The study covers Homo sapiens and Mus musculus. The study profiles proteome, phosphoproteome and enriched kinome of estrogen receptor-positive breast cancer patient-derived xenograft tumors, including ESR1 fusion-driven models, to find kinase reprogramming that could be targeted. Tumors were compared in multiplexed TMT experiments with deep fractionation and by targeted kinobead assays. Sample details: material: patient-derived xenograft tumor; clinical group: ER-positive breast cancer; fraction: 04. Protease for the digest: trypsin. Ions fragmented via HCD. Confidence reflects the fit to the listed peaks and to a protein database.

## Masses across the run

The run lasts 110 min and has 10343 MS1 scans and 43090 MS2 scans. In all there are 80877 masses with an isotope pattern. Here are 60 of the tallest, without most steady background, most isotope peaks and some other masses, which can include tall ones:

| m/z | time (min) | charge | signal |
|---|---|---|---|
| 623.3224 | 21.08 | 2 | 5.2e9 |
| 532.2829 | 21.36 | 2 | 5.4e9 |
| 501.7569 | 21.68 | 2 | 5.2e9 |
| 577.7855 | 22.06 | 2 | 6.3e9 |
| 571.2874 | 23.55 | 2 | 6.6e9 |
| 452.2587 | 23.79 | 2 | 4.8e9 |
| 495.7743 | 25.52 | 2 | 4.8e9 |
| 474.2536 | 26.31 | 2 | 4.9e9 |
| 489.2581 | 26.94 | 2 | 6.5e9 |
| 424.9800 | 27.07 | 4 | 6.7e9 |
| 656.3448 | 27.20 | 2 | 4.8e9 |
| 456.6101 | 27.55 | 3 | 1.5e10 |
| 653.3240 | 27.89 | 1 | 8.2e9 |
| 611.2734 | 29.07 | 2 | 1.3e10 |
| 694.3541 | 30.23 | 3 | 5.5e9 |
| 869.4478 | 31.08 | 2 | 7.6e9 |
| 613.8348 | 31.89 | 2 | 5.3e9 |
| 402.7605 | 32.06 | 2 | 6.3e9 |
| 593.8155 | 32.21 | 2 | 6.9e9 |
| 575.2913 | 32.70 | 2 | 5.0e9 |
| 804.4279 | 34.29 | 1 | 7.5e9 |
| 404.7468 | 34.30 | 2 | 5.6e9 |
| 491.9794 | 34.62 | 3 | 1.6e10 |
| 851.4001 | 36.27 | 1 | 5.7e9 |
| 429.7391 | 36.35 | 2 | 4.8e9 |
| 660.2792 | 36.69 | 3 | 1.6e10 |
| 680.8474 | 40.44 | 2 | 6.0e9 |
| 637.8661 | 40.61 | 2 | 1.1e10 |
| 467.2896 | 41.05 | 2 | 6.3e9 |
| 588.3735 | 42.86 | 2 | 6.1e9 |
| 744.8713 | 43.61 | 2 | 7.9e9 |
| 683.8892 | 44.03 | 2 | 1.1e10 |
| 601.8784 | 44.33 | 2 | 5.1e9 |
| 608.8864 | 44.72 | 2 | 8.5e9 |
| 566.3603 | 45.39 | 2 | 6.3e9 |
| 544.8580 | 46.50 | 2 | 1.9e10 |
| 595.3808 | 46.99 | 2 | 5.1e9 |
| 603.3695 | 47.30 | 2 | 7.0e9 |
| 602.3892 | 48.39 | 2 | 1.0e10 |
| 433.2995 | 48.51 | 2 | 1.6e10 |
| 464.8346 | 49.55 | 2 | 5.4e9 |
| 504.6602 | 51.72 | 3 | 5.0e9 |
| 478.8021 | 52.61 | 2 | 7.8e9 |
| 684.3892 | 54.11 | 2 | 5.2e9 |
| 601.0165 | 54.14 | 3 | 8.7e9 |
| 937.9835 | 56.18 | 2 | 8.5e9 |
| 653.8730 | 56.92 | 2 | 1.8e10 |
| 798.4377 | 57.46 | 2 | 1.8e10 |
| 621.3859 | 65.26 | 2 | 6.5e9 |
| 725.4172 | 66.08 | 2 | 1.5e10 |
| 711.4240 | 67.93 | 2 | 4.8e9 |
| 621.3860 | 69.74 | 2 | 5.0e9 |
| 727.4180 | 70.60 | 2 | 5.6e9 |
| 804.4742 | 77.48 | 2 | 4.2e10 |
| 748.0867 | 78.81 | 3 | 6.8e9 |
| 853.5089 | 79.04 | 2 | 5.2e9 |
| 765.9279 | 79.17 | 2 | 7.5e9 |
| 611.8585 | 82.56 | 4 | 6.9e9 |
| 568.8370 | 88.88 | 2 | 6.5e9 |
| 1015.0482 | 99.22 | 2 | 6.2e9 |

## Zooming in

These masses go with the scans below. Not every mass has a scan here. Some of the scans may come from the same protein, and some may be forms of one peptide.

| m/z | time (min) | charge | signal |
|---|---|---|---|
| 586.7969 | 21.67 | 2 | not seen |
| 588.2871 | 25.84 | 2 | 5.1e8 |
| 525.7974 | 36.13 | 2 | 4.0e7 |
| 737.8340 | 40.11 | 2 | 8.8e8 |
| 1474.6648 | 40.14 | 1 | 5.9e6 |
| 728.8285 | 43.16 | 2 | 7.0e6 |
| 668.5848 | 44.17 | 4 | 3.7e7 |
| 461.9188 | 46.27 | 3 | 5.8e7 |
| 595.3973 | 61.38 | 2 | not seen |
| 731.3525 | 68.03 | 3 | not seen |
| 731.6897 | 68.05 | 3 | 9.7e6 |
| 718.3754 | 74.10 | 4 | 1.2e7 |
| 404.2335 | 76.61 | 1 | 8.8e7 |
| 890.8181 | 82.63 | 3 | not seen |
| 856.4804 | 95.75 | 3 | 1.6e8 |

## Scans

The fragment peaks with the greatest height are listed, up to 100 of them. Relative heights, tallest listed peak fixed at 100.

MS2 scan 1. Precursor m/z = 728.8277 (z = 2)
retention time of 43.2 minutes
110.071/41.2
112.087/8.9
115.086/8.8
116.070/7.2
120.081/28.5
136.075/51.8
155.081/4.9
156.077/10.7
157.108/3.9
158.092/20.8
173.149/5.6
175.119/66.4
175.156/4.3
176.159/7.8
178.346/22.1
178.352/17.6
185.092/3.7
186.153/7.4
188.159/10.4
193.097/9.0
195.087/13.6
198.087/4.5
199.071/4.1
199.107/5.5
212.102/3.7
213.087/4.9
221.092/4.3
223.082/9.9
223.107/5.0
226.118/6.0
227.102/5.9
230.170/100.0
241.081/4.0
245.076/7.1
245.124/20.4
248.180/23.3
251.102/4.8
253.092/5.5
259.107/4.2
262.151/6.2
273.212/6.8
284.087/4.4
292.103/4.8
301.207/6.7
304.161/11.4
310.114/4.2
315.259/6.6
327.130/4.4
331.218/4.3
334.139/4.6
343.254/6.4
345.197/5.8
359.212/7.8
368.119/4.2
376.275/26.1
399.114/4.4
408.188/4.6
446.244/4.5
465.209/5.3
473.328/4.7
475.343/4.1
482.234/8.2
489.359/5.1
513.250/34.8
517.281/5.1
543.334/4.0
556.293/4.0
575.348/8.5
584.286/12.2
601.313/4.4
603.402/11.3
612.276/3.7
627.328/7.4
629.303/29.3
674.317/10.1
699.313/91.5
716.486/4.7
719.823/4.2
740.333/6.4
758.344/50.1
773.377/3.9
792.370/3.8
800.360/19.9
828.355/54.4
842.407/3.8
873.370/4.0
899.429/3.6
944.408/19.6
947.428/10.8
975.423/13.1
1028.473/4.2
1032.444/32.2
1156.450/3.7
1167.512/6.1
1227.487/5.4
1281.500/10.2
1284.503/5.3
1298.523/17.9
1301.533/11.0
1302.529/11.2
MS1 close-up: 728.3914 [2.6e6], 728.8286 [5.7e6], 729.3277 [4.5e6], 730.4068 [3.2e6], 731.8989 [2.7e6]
Candidate peptides: {"[TMT6plex]-AD[Dehydrated]DADEFGYSR": 0.45, "[TMT6plex]-ADD[Dehydrated]ADEFGYSR": 0.45}
The doubt is over which residue is modified.
Peak identities, taking the likeliest candidate: whole tag = 230.170, b5 = 699.313, y1 = 175.119, b6 = 828.355, Y immonium = 136.075, y6 = 758.344, b3 = 513.250, b8 = 1032.444, y5 = 629.303, F immonium = 120.081, y1-NH3 = 158.092, y2-NH3 = 245.124, a6 = 800.360, y8 = 944.408, b7 = 975.423, b4 = 584.286, a7 = 947.428, GY-CO internal = 193.097, R-NH3 immonium = 112.087, y4 = 482.234, DE internal = 245.076, a1 = 273.212, b1 = 301.207, y6-H2O = 740.333, y2 = 262.151, y4-NH3 = 465.209, YS-CO internal = 223.107, YS internal = 251.102, EFG internal = 334.139, y3-NH3 = 408.188, D[Dehydrated]DAD internal = 399.114, D[Dehydrated]DA internal = 284.087, GY internal = 221.092, p-H2O 2+ = 719.823, y7 = 873.370, a4 = 556.293, y1-H2O = 157.108, y5-NH3 = 612.276, y10 = 1156.450

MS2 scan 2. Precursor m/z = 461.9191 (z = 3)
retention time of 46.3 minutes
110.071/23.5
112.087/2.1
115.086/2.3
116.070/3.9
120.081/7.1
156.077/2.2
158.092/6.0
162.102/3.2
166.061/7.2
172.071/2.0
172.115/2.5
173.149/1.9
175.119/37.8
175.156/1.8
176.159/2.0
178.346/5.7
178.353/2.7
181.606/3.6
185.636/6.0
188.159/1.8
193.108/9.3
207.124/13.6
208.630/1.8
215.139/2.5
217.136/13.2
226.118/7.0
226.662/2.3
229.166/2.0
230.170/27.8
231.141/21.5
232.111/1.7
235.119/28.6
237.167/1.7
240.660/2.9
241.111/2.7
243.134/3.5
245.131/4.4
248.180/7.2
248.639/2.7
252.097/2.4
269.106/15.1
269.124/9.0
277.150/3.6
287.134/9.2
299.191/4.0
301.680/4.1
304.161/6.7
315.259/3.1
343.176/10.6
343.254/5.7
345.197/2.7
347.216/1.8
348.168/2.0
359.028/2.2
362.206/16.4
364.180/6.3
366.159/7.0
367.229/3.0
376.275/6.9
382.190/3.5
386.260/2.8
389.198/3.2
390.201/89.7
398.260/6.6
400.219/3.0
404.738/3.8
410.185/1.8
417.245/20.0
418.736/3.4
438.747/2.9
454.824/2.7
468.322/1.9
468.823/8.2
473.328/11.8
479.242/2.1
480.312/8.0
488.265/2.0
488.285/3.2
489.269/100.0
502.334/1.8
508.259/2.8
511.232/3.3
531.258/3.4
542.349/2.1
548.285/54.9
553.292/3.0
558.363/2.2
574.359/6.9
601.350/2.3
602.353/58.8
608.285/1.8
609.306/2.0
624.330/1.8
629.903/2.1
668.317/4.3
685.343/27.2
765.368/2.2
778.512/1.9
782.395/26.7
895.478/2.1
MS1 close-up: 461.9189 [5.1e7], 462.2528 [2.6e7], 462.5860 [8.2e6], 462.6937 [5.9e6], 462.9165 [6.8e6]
Candidate peptides: {"[TMT6plex]-C[Carbamidomethyl]VLPHMIER": 0.99}
Peak identities: b2 = 489.269, b1 = 390.201, b3 = 602.353, y4 = 548.285, y1 = 175.119, PH internal = 235.119, whole tag = 230.170, y5 = 685.343, y6 = 782.395, H immonium = 110.071, y3 = 417.245, a1 = 362.206, HM internal = 269.106, PH-CO internal = 207.124, MI-CO internal = 217.136, y5 2+ = 343.176, y2-NH3 = 287.134, PHM internal = 366.159, a3 = 574.359, y2 = 304.161, y1-NH3 = 158.092, MI internal = 245.131, y5-NH3 = 668.317, IE internal = 243.134, HMI internal = 382.190, y4-NH3 = 531.258, b5 2+ = 418.736, HMIE internal = 511.232, y3-NH3 = 400.219, HM-CO internal = 241.111, IE-CO internal = 215.139, y6-NH3 = 765.368, R-NH3 immonium = 112.087, LPHM internal = 479.242, y7 = 895.478, PHMIE internal = 608.285

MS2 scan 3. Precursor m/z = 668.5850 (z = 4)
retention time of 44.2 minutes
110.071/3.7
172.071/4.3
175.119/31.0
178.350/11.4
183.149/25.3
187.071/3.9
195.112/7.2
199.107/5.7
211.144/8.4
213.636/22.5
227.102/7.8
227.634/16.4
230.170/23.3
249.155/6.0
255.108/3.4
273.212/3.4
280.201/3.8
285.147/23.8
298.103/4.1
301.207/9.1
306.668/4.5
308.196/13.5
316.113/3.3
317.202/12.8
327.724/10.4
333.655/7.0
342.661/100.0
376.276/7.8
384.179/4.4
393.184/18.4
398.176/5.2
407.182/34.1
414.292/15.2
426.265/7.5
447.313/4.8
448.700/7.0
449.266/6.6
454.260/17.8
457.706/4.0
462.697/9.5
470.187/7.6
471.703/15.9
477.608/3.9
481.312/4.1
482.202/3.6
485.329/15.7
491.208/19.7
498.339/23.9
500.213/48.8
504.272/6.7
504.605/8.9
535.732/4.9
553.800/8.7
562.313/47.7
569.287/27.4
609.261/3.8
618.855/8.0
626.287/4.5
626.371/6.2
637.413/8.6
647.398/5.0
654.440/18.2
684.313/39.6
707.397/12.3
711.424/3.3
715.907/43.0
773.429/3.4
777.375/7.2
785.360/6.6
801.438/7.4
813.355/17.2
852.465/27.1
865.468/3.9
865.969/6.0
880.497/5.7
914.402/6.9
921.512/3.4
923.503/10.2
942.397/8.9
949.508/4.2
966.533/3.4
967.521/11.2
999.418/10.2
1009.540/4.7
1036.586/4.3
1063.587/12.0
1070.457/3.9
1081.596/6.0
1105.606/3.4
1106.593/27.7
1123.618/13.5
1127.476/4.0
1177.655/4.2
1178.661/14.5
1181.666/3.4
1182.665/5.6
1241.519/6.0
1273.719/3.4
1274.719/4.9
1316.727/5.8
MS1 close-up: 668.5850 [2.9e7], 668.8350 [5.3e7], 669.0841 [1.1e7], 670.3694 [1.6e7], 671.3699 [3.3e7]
Candidate peptides: {"[TMT6plex]-SHDDEEGAGNPPIPEQDRPLLR": 0.99}
Peak identities: b4 2+ = 342.661, b7 2+ = 500.213, y9 2+ = 562.313, y12 2+ = 715.907, b4 = 684.313, b5 2+ = 407.182, y1 = 175.119, y9-NH3 = 1106.593, b3 = 569.287, PI-CO internal = 183.149, y4 = 498.339, b3 2+ = 285.147, whole tag = 230.170, b7-H2O 2+ = 491.208, y5 = 654.440, b2 = 454.260, b5 = 813.355, b2 2+ = 227.634, b6 2+ = 471.703, y9 = 1123.618, PPI internal = 308.196, b1 = 317.202, y12-NH3 2+ = 707.397, y5 2+ = 327.724, b7 = 999.418, b6-H2O 2+ = 462.697, b6 = 942.397, y9-NH3 2+ = 553.800, y5-NH3 = 637.413, PI internal = 211.144, y10 2+ = 618.855, PE internal = 227.102, PEQD internal = 470.187, a2 = 426.265, y14 2+ = 801.438, PP internal = 195.112, b4-H2O 2+ = 333.655, a6 = 914.402, a5 = 785.360, y7 2+ = 449.266, y16 2+ isotope = 865.969, b10 = 1241.519, y11-NH3 = 1316.727, PE-CO internal = 199.107, y7-NH3 = 880.497, b5-H2O 2+ = 398.176, b8 2+ = 535.732, y8-NH3 = 1009.540, PEQDR internal = 626.287, GN internal = 172.071, y4-NH3 = 481.312, EEG-H2O internal = 298.103, b9 = 1127.476, b8 = 1070.457, EG internal = 187.071, y12 3+ = 477.608, y16 2+ = 865.468, H immonium = 110.071, y9-H2O = 1105.606, EEG internal = 316.113

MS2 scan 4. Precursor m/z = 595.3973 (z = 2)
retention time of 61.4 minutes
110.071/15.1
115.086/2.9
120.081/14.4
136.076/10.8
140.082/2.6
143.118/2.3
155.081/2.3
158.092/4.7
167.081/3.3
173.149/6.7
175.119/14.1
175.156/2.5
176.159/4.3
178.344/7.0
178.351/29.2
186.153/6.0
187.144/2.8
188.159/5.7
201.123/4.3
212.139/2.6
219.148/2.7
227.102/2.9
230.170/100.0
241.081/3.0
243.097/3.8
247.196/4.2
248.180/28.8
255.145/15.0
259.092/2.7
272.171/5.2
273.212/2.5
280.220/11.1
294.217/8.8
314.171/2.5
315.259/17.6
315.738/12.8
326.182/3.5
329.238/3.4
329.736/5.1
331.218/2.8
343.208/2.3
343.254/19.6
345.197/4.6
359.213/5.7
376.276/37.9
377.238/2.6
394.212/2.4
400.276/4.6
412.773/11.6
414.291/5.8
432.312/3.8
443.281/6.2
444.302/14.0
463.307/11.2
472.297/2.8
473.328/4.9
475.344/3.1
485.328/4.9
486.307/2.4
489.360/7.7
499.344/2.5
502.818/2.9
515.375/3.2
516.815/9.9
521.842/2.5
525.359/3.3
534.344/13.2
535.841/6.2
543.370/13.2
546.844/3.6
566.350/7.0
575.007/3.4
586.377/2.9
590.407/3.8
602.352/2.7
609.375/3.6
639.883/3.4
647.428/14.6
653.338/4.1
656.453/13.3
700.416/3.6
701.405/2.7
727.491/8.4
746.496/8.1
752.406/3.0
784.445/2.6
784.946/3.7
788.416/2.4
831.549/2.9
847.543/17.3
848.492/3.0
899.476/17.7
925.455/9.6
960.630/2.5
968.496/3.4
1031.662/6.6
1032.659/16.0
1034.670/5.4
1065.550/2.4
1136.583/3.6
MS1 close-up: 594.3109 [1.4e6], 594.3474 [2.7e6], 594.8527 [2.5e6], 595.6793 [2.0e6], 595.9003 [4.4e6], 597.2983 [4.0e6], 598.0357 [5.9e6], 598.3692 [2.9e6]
Candidate peptides: {"[TMT6plex]-ITVLASK[TMT6plex]": 0.98}
Peak identities: whole tag = 230.170, y1 = 376.276, b1 = 343.254, a1 = 315.259, y6 = 847.543, y4 = 647.428, b2 = 444.302, b4 = 656.453, b3 = 543.370, y3 = 534.344, y2 = 463.307, b5 = 727.491, y5 = 746.496, b3-H2O = 525.359, a3 = 515.375

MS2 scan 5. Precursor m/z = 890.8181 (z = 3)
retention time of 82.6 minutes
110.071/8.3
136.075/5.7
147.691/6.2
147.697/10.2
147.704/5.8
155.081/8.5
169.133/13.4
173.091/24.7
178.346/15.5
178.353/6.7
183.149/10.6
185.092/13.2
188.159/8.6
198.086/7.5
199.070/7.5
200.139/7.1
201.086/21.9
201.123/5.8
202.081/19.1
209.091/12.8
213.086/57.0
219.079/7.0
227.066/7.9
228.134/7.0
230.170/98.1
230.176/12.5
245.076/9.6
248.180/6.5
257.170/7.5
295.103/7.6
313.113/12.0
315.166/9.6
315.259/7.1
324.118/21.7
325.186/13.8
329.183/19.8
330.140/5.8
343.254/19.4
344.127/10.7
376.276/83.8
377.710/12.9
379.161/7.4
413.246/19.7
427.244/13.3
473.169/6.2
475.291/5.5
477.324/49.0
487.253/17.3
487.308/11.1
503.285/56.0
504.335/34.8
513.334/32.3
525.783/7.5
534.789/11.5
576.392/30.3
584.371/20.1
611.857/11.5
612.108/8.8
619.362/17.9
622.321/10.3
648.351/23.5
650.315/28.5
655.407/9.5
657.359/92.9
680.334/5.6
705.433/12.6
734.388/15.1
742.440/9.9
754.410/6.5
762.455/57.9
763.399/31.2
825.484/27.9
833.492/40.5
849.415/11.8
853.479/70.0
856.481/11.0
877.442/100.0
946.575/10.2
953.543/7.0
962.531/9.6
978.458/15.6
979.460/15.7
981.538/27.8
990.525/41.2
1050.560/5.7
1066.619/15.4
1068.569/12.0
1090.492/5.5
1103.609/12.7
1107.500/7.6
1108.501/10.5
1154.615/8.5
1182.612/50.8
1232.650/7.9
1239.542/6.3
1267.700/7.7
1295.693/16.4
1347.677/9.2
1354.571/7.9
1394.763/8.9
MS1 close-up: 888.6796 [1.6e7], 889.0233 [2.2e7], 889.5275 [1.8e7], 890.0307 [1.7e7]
Candidate peptides: {"[TMT6plex]-IC[Carbamidomethyl]PGPVQSNIVENSLAGEVTK[TMT6plex]": 0.99}
Peak identities: whole tag = 230.170, b4 = 657.359, y1 = 376.276, b6 = 853.479, y5 = 762.455, b2 = 503.285, b9 = 1182.612, y2 = 477.324, y6 = 833.492, y3 = 576.392, a6 = 825.484, b7 = 981.538, SLAG internal = 329.183, b1 = 343.254, b10 = 1295.693, PVQ internal = 325.186, y4 = 705.433, b8 = 1068.569, y7 = 946.575, VQS internal = 315.166, b11 = 1394.763, a9 = 1154.615, a10 = 1267.700, a1 = 315.259, a7 = 953.543, b5 = 754.410, QSN internal = 330.140, b8-H2O = 1050.560, a2 = 475.291

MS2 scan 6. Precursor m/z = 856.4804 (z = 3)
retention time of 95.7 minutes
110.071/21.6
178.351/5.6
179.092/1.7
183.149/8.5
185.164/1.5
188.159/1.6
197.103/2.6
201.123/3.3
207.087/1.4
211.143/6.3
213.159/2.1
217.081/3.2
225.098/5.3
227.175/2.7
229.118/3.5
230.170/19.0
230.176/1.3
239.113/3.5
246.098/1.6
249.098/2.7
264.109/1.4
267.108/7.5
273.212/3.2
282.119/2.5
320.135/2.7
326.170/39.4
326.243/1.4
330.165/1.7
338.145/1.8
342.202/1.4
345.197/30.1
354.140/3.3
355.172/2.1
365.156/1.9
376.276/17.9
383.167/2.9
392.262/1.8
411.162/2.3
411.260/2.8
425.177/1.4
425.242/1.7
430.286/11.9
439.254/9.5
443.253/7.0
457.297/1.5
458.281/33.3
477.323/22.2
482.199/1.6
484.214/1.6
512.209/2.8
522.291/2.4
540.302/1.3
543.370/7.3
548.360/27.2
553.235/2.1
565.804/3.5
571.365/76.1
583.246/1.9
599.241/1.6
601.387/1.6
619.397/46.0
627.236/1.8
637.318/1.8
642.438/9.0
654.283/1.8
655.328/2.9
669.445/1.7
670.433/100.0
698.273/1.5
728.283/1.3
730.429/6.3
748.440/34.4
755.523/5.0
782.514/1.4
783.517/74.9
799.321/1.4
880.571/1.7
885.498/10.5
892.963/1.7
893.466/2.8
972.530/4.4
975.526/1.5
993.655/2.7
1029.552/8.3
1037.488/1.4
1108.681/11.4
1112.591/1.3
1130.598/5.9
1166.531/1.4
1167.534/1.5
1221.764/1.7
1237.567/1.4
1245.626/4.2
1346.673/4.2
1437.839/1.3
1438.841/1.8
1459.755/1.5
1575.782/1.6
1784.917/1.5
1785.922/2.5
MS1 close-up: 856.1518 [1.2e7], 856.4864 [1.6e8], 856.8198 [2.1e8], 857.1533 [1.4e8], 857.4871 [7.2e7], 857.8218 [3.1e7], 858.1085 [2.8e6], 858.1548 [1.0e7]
Candidate peptides: {"[TMT6plex]-DILVLPLDLTDTGSHEAATK[TMT6plex]": 0.99}
Peak identities: b4 = 670.433, b3 = 571.365, b5 = 783.517, y4 = 619.397, PLD internal = 326.170, y5 = 748.440, b2 = 458.281, b1 = 345.197, y3 = 548.360, y2 = 477.323, H immonium = 110.071, whole tag = 230.170, y1 = 376.276, a2 = 430.286, b8 = 1108.681, y6 = 885.498, LPLD internal = 439.254, a4 = 642.438, LP-CO internal = 183.149, y8 = 1029.552, HE internal = 267.108, a3 = 543.370, y6 2+ = 443.253, LP internal = 211.143, y5-H2O = 730.429, y9 = 1130.598, SH internal = 225.098, a5 = 755.523, y7 = 972.530, y10 = 1245.626, y11 = 1346.673, HE-CO internal = 239.113, LD internal = 229.118, y9 2+ = 565.804, SHE internal = 354.140, LD-CO internal = 201.123, TD internal = 217.081, TGSH internal = 383.167, PLDLTD internal = 655.328, y15 2+ isotope = 893.466, HEA-H2O internal = 320.135, b7 = 993.655, IL internal = 227.175, HE-H2O internal = 249.098, SH-CO internal = 197.103, GSH internal = 282.119, y15 isotope = 1785.922, GSHE internal = 411.162, LV internal = 213.159, HEA internal = 338.145, b11 isotope = 1438.841, DLT internal = 330.165, y15 2+ = 892.963, b9 = 1221.764, b6 = 880.571, y4-H2O = 601.387, LV-CO internal = 185.164, y12 = 1459.755, y15 = 1784.917, SH-H2O internal = 207.087, LDL internal = 342.202, ILV internal = 326.243, SHEA internal = 425.177, GSH-H2O internal = 264.109, PLDLT internal = 540.302, y9-H2O = 1112.591, b11 = 1437.839

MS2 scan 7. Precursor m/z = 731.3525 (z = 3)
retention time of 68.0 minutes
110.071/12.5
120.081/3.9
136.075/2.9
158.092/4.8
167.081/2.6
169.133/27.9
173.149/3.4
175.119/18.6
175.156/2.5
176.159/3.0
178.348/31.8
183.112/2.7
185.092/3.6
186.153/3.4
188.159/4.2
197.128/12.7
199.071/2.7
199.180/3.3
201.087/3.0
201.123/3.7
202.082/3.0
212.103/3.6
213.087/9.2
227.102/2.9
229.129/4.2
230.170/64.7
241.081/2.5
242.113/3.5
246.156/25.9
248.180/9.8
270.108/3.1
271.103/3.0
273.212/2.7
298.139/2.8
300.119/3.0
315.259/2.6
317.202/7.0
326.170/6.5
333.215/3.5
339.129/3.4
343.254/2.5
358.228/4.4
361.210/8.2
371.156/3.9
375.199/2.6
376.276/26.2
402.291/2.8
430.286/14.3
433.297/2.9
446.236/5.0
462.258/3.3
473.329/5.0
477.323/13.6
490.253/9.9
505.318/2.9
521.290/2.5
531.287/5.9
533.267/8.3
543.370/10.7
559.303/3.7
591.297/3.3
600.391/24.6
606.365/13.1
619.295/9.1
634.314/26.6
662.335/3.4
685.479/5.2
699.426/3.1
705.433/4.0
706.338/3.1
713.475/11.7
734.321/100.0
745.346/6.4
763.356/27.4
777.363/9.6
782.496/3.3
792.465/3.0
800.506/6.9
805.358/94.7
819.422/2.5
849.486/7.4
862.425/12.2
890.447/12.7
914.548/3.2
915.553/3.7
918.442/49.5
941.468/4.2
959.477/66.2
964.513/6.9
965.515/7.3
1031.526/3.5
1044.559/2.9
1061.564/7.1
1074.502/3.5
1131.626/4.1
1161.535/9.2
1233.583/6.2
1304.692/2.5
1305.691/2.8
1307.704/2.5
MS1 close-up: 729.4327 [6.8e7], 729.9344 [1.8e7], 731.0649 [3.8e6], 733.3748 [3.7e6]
Candidate peptides: {"[TMT6plex]-MEEDALLSDPVETSAEAR": 0.90}
Peak identities: b4 = 734.321, b5 = 805.358, y9 = 959.477, whole tag = 230.170, b6 = 918.442, PV-CO internal = 169.133, y7 = 763.356, y6 = 634.314, y2 = 246.156, y1 = 175.119, a6 = 890.447, PV internal = 197.128, y8 = 862.425, b2 = 490.253, a5 = 777.363, DP internal = 213.087, y11 = 1161.535, b3 = 619.295, y5 = 533.267, b1 = 361.210, PVE internal = 326.170, y7-H2O = 745.346, b9 = 1233.583, y4 = 446.236, y1-NH3 = 158.092, y2-NH3 = 229.129, y9-H2O = 941.468, LS internal = 201.123, DP-CO internal = 185.092, y10 = 1074.502, b7 = 1031.526, a1 = 333.215, a2 = 462.258, a3 = 591.297, SDP internal = 300.119, AE internal = 201.087, LS-H2O internal = 183.112, y3 = 375.199

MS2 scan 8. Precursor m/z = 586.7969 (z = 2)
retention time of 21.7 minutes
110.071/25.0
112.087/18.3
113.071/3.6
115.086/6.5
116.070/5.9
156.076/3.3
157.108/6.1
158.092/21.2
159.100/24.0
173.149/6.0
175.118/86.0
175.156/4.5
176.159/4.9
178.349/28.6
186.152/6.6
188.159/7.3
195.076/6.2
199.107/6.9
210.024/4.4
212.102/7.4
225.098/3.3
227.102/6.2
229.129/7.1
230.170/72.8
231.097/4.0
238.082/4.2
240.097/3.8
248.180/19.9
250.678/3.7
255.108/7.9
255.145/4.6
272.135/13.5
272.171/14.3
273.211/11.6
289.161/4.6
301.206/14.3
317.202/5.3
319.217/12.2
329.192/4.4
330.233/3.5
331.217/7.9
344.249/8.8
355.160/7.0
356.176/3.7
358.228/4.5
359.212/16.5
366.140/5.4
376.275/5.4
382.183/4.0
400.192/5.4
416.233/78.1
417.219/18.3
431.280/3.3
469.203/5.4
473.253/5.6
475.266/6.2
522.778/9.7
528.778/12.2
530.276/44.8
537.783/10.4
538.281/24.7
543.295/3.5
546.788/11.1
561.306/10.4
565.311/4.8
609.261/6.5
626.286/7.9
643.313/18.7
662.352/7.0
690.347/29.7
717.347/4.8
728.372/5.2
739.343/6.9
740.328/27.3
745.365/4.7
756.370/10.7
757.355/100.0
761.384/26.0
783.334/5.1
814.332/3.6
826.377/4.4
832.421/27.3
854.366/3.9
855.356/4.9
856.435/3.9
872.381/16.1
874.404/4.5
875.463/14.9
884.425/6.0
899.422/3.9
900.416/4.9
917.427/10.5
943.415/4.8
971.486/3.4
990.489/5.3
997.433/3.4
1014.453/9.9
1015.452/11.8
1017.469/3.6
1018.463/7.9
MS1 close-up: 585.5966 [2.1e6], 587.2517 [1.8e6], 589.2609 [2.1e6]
Candidate peptides: {"[TMT6plex]-AN[Deamidated]NPEQNR": 0.99}
Peak identities: y6 = 757.355, y1 = 175.118, b2 = 416.233, whole tag = 230.170, b3 = 530.276, y6-NH3 = 740.328, y1-NH3 = 158.092, y5 = 643.313, R-NH3 immonium = 112.087, y3 = 417.219, y7 = 872.381, b1 = 301.206, y2-NH3 = 272.135, a1 = 273.211, b5 = 756.370, y5-NH3 = 626.286, NP internal = 212.102, PEQ internal = 355.160, b5-NH3 = 739.343, PE-CO internal = 199.107, PE internal = 227.102, y1-H2O = 157.108, b6 = 884.425, y3-NH3 = 400.192, NPEQ internal = 469.203, a5 = 728.372, y7-NH3 = 855.356, y2 = 289.161, y7-H2O = 854.366, a6 = 856.435

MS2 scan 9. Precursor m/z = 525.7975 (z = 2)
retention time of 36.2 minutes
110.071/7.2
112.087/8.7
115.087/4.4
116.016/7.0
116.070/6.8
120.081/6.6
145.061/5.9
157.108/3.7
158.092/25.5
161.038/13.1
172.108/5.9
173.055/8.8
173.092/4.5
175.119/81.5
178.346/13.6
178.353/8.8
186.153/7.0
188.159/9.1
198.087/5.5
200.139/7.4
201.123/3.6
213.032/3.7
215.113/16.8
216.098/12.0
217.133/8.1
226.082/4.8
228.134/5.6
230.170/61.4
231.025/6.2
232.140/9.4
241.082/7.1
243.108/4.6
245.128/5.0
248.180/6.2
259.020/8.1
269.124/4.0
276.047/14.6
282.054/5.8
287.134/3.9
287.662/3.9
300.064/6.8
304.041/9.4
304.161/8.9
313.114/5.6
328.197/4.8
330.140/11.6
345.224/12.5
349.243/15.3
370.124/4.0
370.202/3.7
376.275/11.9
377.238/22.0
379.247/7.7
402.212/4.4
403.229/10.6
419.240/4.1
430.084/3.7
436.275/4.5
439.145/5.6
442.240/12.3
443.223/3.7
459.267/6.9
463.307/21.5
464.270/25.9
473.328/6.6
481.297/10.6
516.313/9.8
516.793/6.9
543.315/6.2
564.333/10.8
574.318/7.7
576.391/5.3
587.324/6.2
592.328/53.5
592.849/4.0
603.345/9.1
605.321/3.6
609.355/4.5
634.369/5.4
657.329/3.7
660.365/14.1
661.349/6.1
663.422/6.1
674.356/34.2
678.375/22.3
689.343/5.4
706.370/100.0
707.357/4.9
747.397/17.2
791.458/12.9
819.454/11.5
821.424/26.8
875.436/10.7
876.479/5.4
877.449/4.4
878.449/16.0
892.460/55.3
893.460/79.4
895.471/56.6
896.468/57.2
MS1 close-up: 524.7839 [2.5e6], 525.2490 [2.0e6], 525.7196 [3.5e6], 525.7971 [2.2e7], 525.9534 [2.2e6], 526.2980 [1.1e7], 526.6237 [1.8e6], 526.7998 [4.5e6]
Candidate peptides: {"[TMT6plex]-FSQNIGR": 0.99}
Peak identities: b4 = 706.370, y1 = 175.119, whole tag = 230.170, b3 = 592.328, y6 = 674.356, b2 = 464.270, y1-NH3 = 158.092, a4 = 678.375, b1 = 377.238, y2-NH3 = 215.113, a1 = 349.243, a5 = 791.458, y3 = 345.224, y4-NH3 = 442.240, SQN internal = 330.140, b5 = 819.454, a3 = 564.333, y2 = 232.140, R-NH3 immonium = 112.087, b3-H2O = 574.318, p-H2O 2+ = 516.793, y4 = 459.267, F immonium = 120.081, y5 = 587.324, b6 = 876.479, b4-NH3 = 689.343, y3-NH3 = 328.197, a2 = 436.275, y6-NH3 = 657.329, y1-H2O = 157.108, SQNI internal = 443.223

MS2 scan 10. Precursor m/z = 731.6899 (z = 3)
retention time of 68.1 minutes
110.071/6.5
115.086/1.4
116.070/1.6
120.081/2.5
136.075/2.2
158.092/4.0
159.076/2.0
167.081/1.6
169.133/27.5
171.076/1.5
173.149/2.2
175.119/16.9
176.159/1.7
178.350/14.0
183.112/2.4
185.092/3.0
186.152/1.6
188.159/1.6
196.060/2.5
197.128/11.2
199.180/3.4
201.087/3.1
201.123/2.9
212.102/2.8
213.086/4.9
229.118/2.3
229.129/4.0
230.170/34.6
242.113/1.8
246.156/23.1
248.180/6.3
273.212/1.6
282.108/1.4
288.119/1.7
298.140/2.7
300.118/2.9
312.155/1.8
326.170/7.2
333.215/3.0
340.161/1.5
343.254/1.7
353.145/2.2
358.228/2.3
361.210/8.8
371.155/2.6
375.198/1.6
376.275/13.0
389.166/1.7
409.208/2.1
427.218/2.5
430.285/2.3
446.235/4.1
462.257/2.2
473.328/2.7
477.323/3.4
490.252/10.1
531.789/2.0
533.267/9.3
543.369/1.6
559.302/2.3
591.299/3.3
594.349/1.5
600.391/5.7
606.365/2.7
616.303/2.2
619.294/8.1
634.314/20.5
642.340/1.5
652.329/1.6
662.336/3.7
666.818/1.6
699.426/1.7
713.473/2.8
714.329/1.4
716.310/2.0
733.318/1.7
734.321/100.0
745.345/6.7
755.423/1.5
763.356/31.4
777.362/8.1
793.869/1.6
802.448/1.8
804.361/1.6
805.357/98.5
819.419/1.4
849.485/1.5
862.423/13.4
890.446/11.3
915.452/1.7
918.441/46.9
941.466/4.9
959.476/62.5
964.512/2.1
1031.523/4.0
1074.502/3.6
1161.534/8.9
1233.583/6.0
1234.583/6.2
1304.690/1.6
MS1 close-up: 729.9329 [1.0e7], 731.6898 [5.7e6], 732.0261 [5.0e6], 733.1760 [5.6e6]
Candidate peptides: {"[TMT6plex]-MEEDALLSDPVETSAEAR with an M+1 precursor": 0.99}
Peak identities: b4 = 734.321, b5 = 805.357, y9 = 959.476, b6 = 918.441, whole tag = 230.170, y7 = 763.356, PV-CO internal = 169.133, y2 = 246.156, y6 = 634.314, y1 = 175.119, y8 = 862.423, a6 = 890.446, PV internal = 197.128, b2 = 490.252, y5 = 533.267, y11 = 1161.534, b1 = 361.210, a5 = 777.362, b3 = 619.294, PVE internal = 326.170, y7-H2O = 745.345, b9 isotope = 1234.583, b9 = 1233.583, y9-H2O = 941.466, DP internal = 213.086, y4 = 446.235, y1-NH3 = 158.092, y2-NH3 = 229.129, b7 = 1031.523, y10 = 1074.502, a3 = 591.299, AE internal = 201.087, DP-CO internal = 185.092, a1 = 333.215, SDP internal = 300.118, LS internal = 201.123, PVET internal = 427.218, LS-H2O internal = 183.112, VE internal = 229.118, y6-H2O = 616.303, a2 = 462.257, b4-H2O = 716.310, SA internal = 159.076, DPV internal = 312.155, ETSA internal = 389.166, SAE internal = 288.119, y3 = 375.198, SDP-H2O internal = 282.108

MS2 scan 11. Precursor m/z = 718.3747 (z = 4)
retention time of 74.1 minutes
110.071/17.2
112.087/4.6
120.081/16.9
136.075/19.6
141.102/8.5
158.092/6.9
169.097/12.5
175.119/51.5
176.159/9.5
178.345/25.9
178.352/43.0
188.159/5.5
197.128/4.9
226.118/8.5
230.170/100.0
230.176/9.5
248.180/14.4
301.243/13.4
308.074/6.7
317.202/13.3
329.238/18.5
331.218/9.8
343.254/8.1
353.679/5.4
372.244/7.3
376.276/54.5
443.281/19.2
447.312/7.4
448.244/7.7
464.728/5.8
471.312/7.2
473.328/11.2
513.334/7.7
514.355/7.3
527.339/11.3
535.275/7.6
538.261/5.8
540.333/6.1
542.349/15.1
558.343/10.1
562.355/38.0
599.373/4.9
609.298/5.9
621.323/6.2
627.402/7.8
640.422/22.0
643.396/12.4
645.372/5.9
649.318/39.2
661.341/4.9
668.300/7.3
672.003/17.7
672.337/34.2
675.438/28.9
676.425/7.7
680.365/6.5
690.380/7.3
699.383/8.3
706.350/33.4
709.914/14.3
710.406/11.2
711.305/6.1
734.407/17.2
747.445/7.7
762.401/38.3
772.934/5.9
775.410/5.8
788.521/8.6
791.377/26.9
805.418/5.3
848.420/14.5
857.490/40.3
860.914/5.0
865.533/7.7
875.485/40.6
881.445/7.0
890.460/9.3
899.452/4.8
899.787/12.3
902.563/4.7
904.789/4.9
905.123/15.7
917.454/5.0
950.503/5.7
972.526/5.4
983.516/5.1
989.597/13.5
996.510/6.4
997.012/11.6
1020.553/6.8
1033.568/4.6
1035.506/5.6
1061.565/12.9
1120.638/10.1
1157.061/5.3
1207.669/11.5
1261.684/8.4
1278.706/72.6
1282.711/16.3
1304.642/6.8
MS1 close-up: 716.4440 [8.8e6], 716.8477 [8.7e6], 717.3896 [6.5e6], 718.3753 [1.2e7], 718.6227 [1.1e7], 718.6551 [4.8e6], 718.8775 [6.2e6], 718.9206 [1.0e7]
Candidate peptides: {"[TMT6plex]-VNVTVDYIRPASPATETVPAFSER plus a sodium ion in place of a proton (+21.982 Da), site not determined": 0.90}
Peak identities: whole tag = 230.170, y1 = 175.119, b6 = 857.490, y18 3+ isotope = 672.337, y6 = 706.350, y15 2+ = 791.377, Y immonium = 136.075, b2 = 443.281, b1 = 329.238, y18 3+ = 672.003, F immonium = 120.081, b3 = 542.349, a1 = 301.243, b4 = 643.396, a3 = 514.355, y1-NH3 = 158.092, b7 = 1020.553, b12 2+ = 772.934, b9 2+ = 645.372, y5 = 609.298, y4 = 538.261, y6 2+ = 353.679, y7 = 805.418, y17-NH3 2+ = 917.454, y16-NH3 2+ = 860.914, R-NH3 immonium = 112.087

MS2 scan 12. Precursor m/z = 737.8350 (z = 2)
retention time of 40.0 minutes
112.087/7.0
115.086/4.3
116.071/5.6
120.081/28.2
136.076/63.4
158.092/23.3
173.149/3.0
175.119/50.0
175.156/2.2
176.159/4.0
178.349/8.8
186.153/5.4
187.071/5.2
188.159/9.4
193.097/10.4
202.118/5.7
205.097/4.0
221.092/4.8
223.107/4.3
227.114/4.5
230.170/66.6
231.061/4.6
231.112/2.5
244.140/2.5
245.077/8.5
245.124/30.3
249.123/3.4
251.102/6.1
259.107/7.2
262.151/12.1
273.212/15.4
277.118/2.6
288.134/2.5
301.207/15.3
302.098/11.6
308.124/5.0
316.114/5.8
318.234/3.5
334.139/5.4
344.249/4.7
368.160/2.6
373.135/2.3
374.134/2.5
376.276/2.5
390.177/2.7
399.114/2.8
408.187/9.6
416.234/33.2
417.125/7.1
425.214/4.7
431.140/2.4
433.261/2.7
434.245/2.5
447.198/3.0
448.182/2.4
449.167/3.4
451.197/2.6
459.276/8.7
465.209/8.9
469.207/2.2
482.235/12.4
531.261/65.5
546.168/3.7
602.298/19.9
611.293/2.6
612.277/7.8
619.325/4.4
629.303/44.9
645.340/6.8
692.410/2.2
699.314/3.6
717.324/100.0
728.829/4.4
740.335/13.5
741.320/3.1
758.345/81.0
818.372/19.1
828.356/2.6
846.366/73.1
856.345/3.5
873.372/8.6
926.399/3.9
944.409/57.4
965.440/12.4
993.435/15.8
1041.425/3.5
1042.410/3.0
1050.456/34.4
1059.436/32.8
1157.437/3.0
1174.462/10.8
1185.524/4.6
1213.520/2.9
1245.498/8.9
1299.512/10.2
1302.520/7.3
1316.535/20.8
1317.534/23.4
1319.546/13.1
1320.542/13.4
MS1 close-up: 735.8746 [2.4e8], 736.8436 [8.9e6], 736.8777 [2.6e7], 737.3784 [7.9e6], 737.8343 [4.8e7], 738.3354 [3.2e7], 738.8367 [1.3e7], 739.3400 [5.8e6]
Candidate peptides: {"[TMT6plex]-ADDADEFGYSR": 0.99}
Peak identities: b5 = 717.324, y6 = 758.345, b6 = 846.366, whole tag = 230.170, b3 = 531.261, Y immonium = 136.076, y8 = 944.409, y1 = 175.119, y5 = 629.303, b8 = 1050.456, b2 = 416.234, y9 = 1059.436, y2-NH3 = 245.124, F immonium = 120.081, y1-NH3 = 158.092, b4 = 602.298, a6 = 818.372, b7 = 993.435, a1 = 273.212, b1 = 301.207, y6-H2O = 740.335, y4 = 482.235, a7 = 965.440, y2 = 262.151, DDA internal = 302.098, y10 = 1174.462, GY-CO internal = 193.097, y3-NH3 = 408.187, y4-NH3 = 465.209, y7 = 873.372, DE internal = 245.077, y5-NH3 = 612.277, EF-H2O internal = 259.107, DDAD internal = 417.125, R-NH3 immonium = 112.087, YS internal = 251.102, ADE internal = 316.114, EFG internal = 334.139, DA internal = 187.071, GYS internal = 308.124, GY internal = 221.092, y3 = 425.214, a9 = 1185.524, DD internal = 231.061, p-H2O 2+ = 728.829, YS-CO internal = 223.107, FG internal = 205.097, y8-H2O = 926.399, b5-H2O = 699.314, y9-H2O = 1041.425, y7-NH3 = 856.345, EF-CO internal = 249.123, DEFG internal = 449.167, y6-NH3 = 741.320, y9-NH3 = 1042.410, y10-NH3 = 1157.437, b9 = 1213.520, y5-H2O = 611.293, EF internal = 277.118, FGY internal = 368.160, b6-H2O = 828.356, y2-H2O = 244.140, DADE internal = 431.140

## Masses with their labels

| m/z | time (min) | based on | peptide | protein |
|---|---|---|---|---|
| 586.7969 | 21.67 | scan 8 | [TMT6plex]-AN[Deamidated]NPEQNR | SND1 |
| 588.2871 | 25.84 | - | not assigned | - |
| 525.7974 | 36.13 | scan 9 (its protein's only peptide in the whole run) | [TMT6plex]-FSQNIGR | MRGBP (rests on one peptide) |
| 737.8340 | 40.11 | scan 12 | [TMT6plex]-ADDADEFGYSR | SND1 |
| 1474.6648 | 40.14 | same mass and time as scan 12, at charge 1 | [TMT6plex]-ADDADEFGYSR | SND1 |
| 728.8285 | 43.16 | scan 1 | [TMT6plex]-AD[Dehydrated]DADEFGYSR (site uncertain) | SND1 |
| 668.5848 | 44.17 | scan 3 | [TMT6plex]-SHDDEEGAGNPPIPEQDRPLLR | ARHGAP36 |
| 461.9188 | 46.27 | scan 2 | [TMT6plex]-C[Carbamidomethyl]VLPHMIER | DHRS7 |
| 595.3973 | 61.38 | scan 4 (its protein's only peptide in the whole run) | [TMT6plex]-ITVLASK[TMT6plex] | BBS9 (rests on one peptide) |
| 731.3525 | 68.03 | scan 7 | [TMT6plex]-MEEDALLSDPVETSAEAR | ARHGAP36 |
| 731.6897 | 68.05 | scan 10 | [TMT6plex]-MEEDALLSDPVETSAEAR with an M+1 precursor | ARHGAP36 |
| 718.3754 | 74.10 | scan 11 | [TMT6plex]-VNVTVDYIRPASPATETVPAFSER plus a sodium ion in place of a proton (+21.982 Da), site not determined | SND1 |
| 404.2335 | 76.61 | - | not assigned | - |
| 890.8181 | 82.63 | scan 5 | [TMT6plex]-IC[Carbamidomethyl]PGPVQSNIVENSLAGEVTK[TMT6plex] | DHRS7 |
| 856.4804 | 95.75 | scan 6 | [TMT6plex]-DILVLPLDLTDTGSHEAATK[TMT6plex] | DHRS7 |

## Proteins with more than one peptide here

- Scans 1, 8, 11 and 12: 3 peptides of Staphylococcal nuclease domain-containing protein 1 (SND1, Q7KZF4, Homo sapiens). These scans cover residues 141-148, 415-438 and 900-910 of its 910 residues.
- Scans 2, 5 and 6: 3 peptides of Dehydrogenase/reductase SDR family member 7 (DHRS7, Q9Y394, Homo sapiens). These scans cover residues 104-123, 172-180 and 232-252 of its 339 residues.
- Scans 3, 7 and 10: 2 peptides of Rho GTPase-activating protein 36 (ARHGAP36, Q6ZRI8, Homo sapiens). These scans cover residues 466-483 and 510-531 of its 547 residues.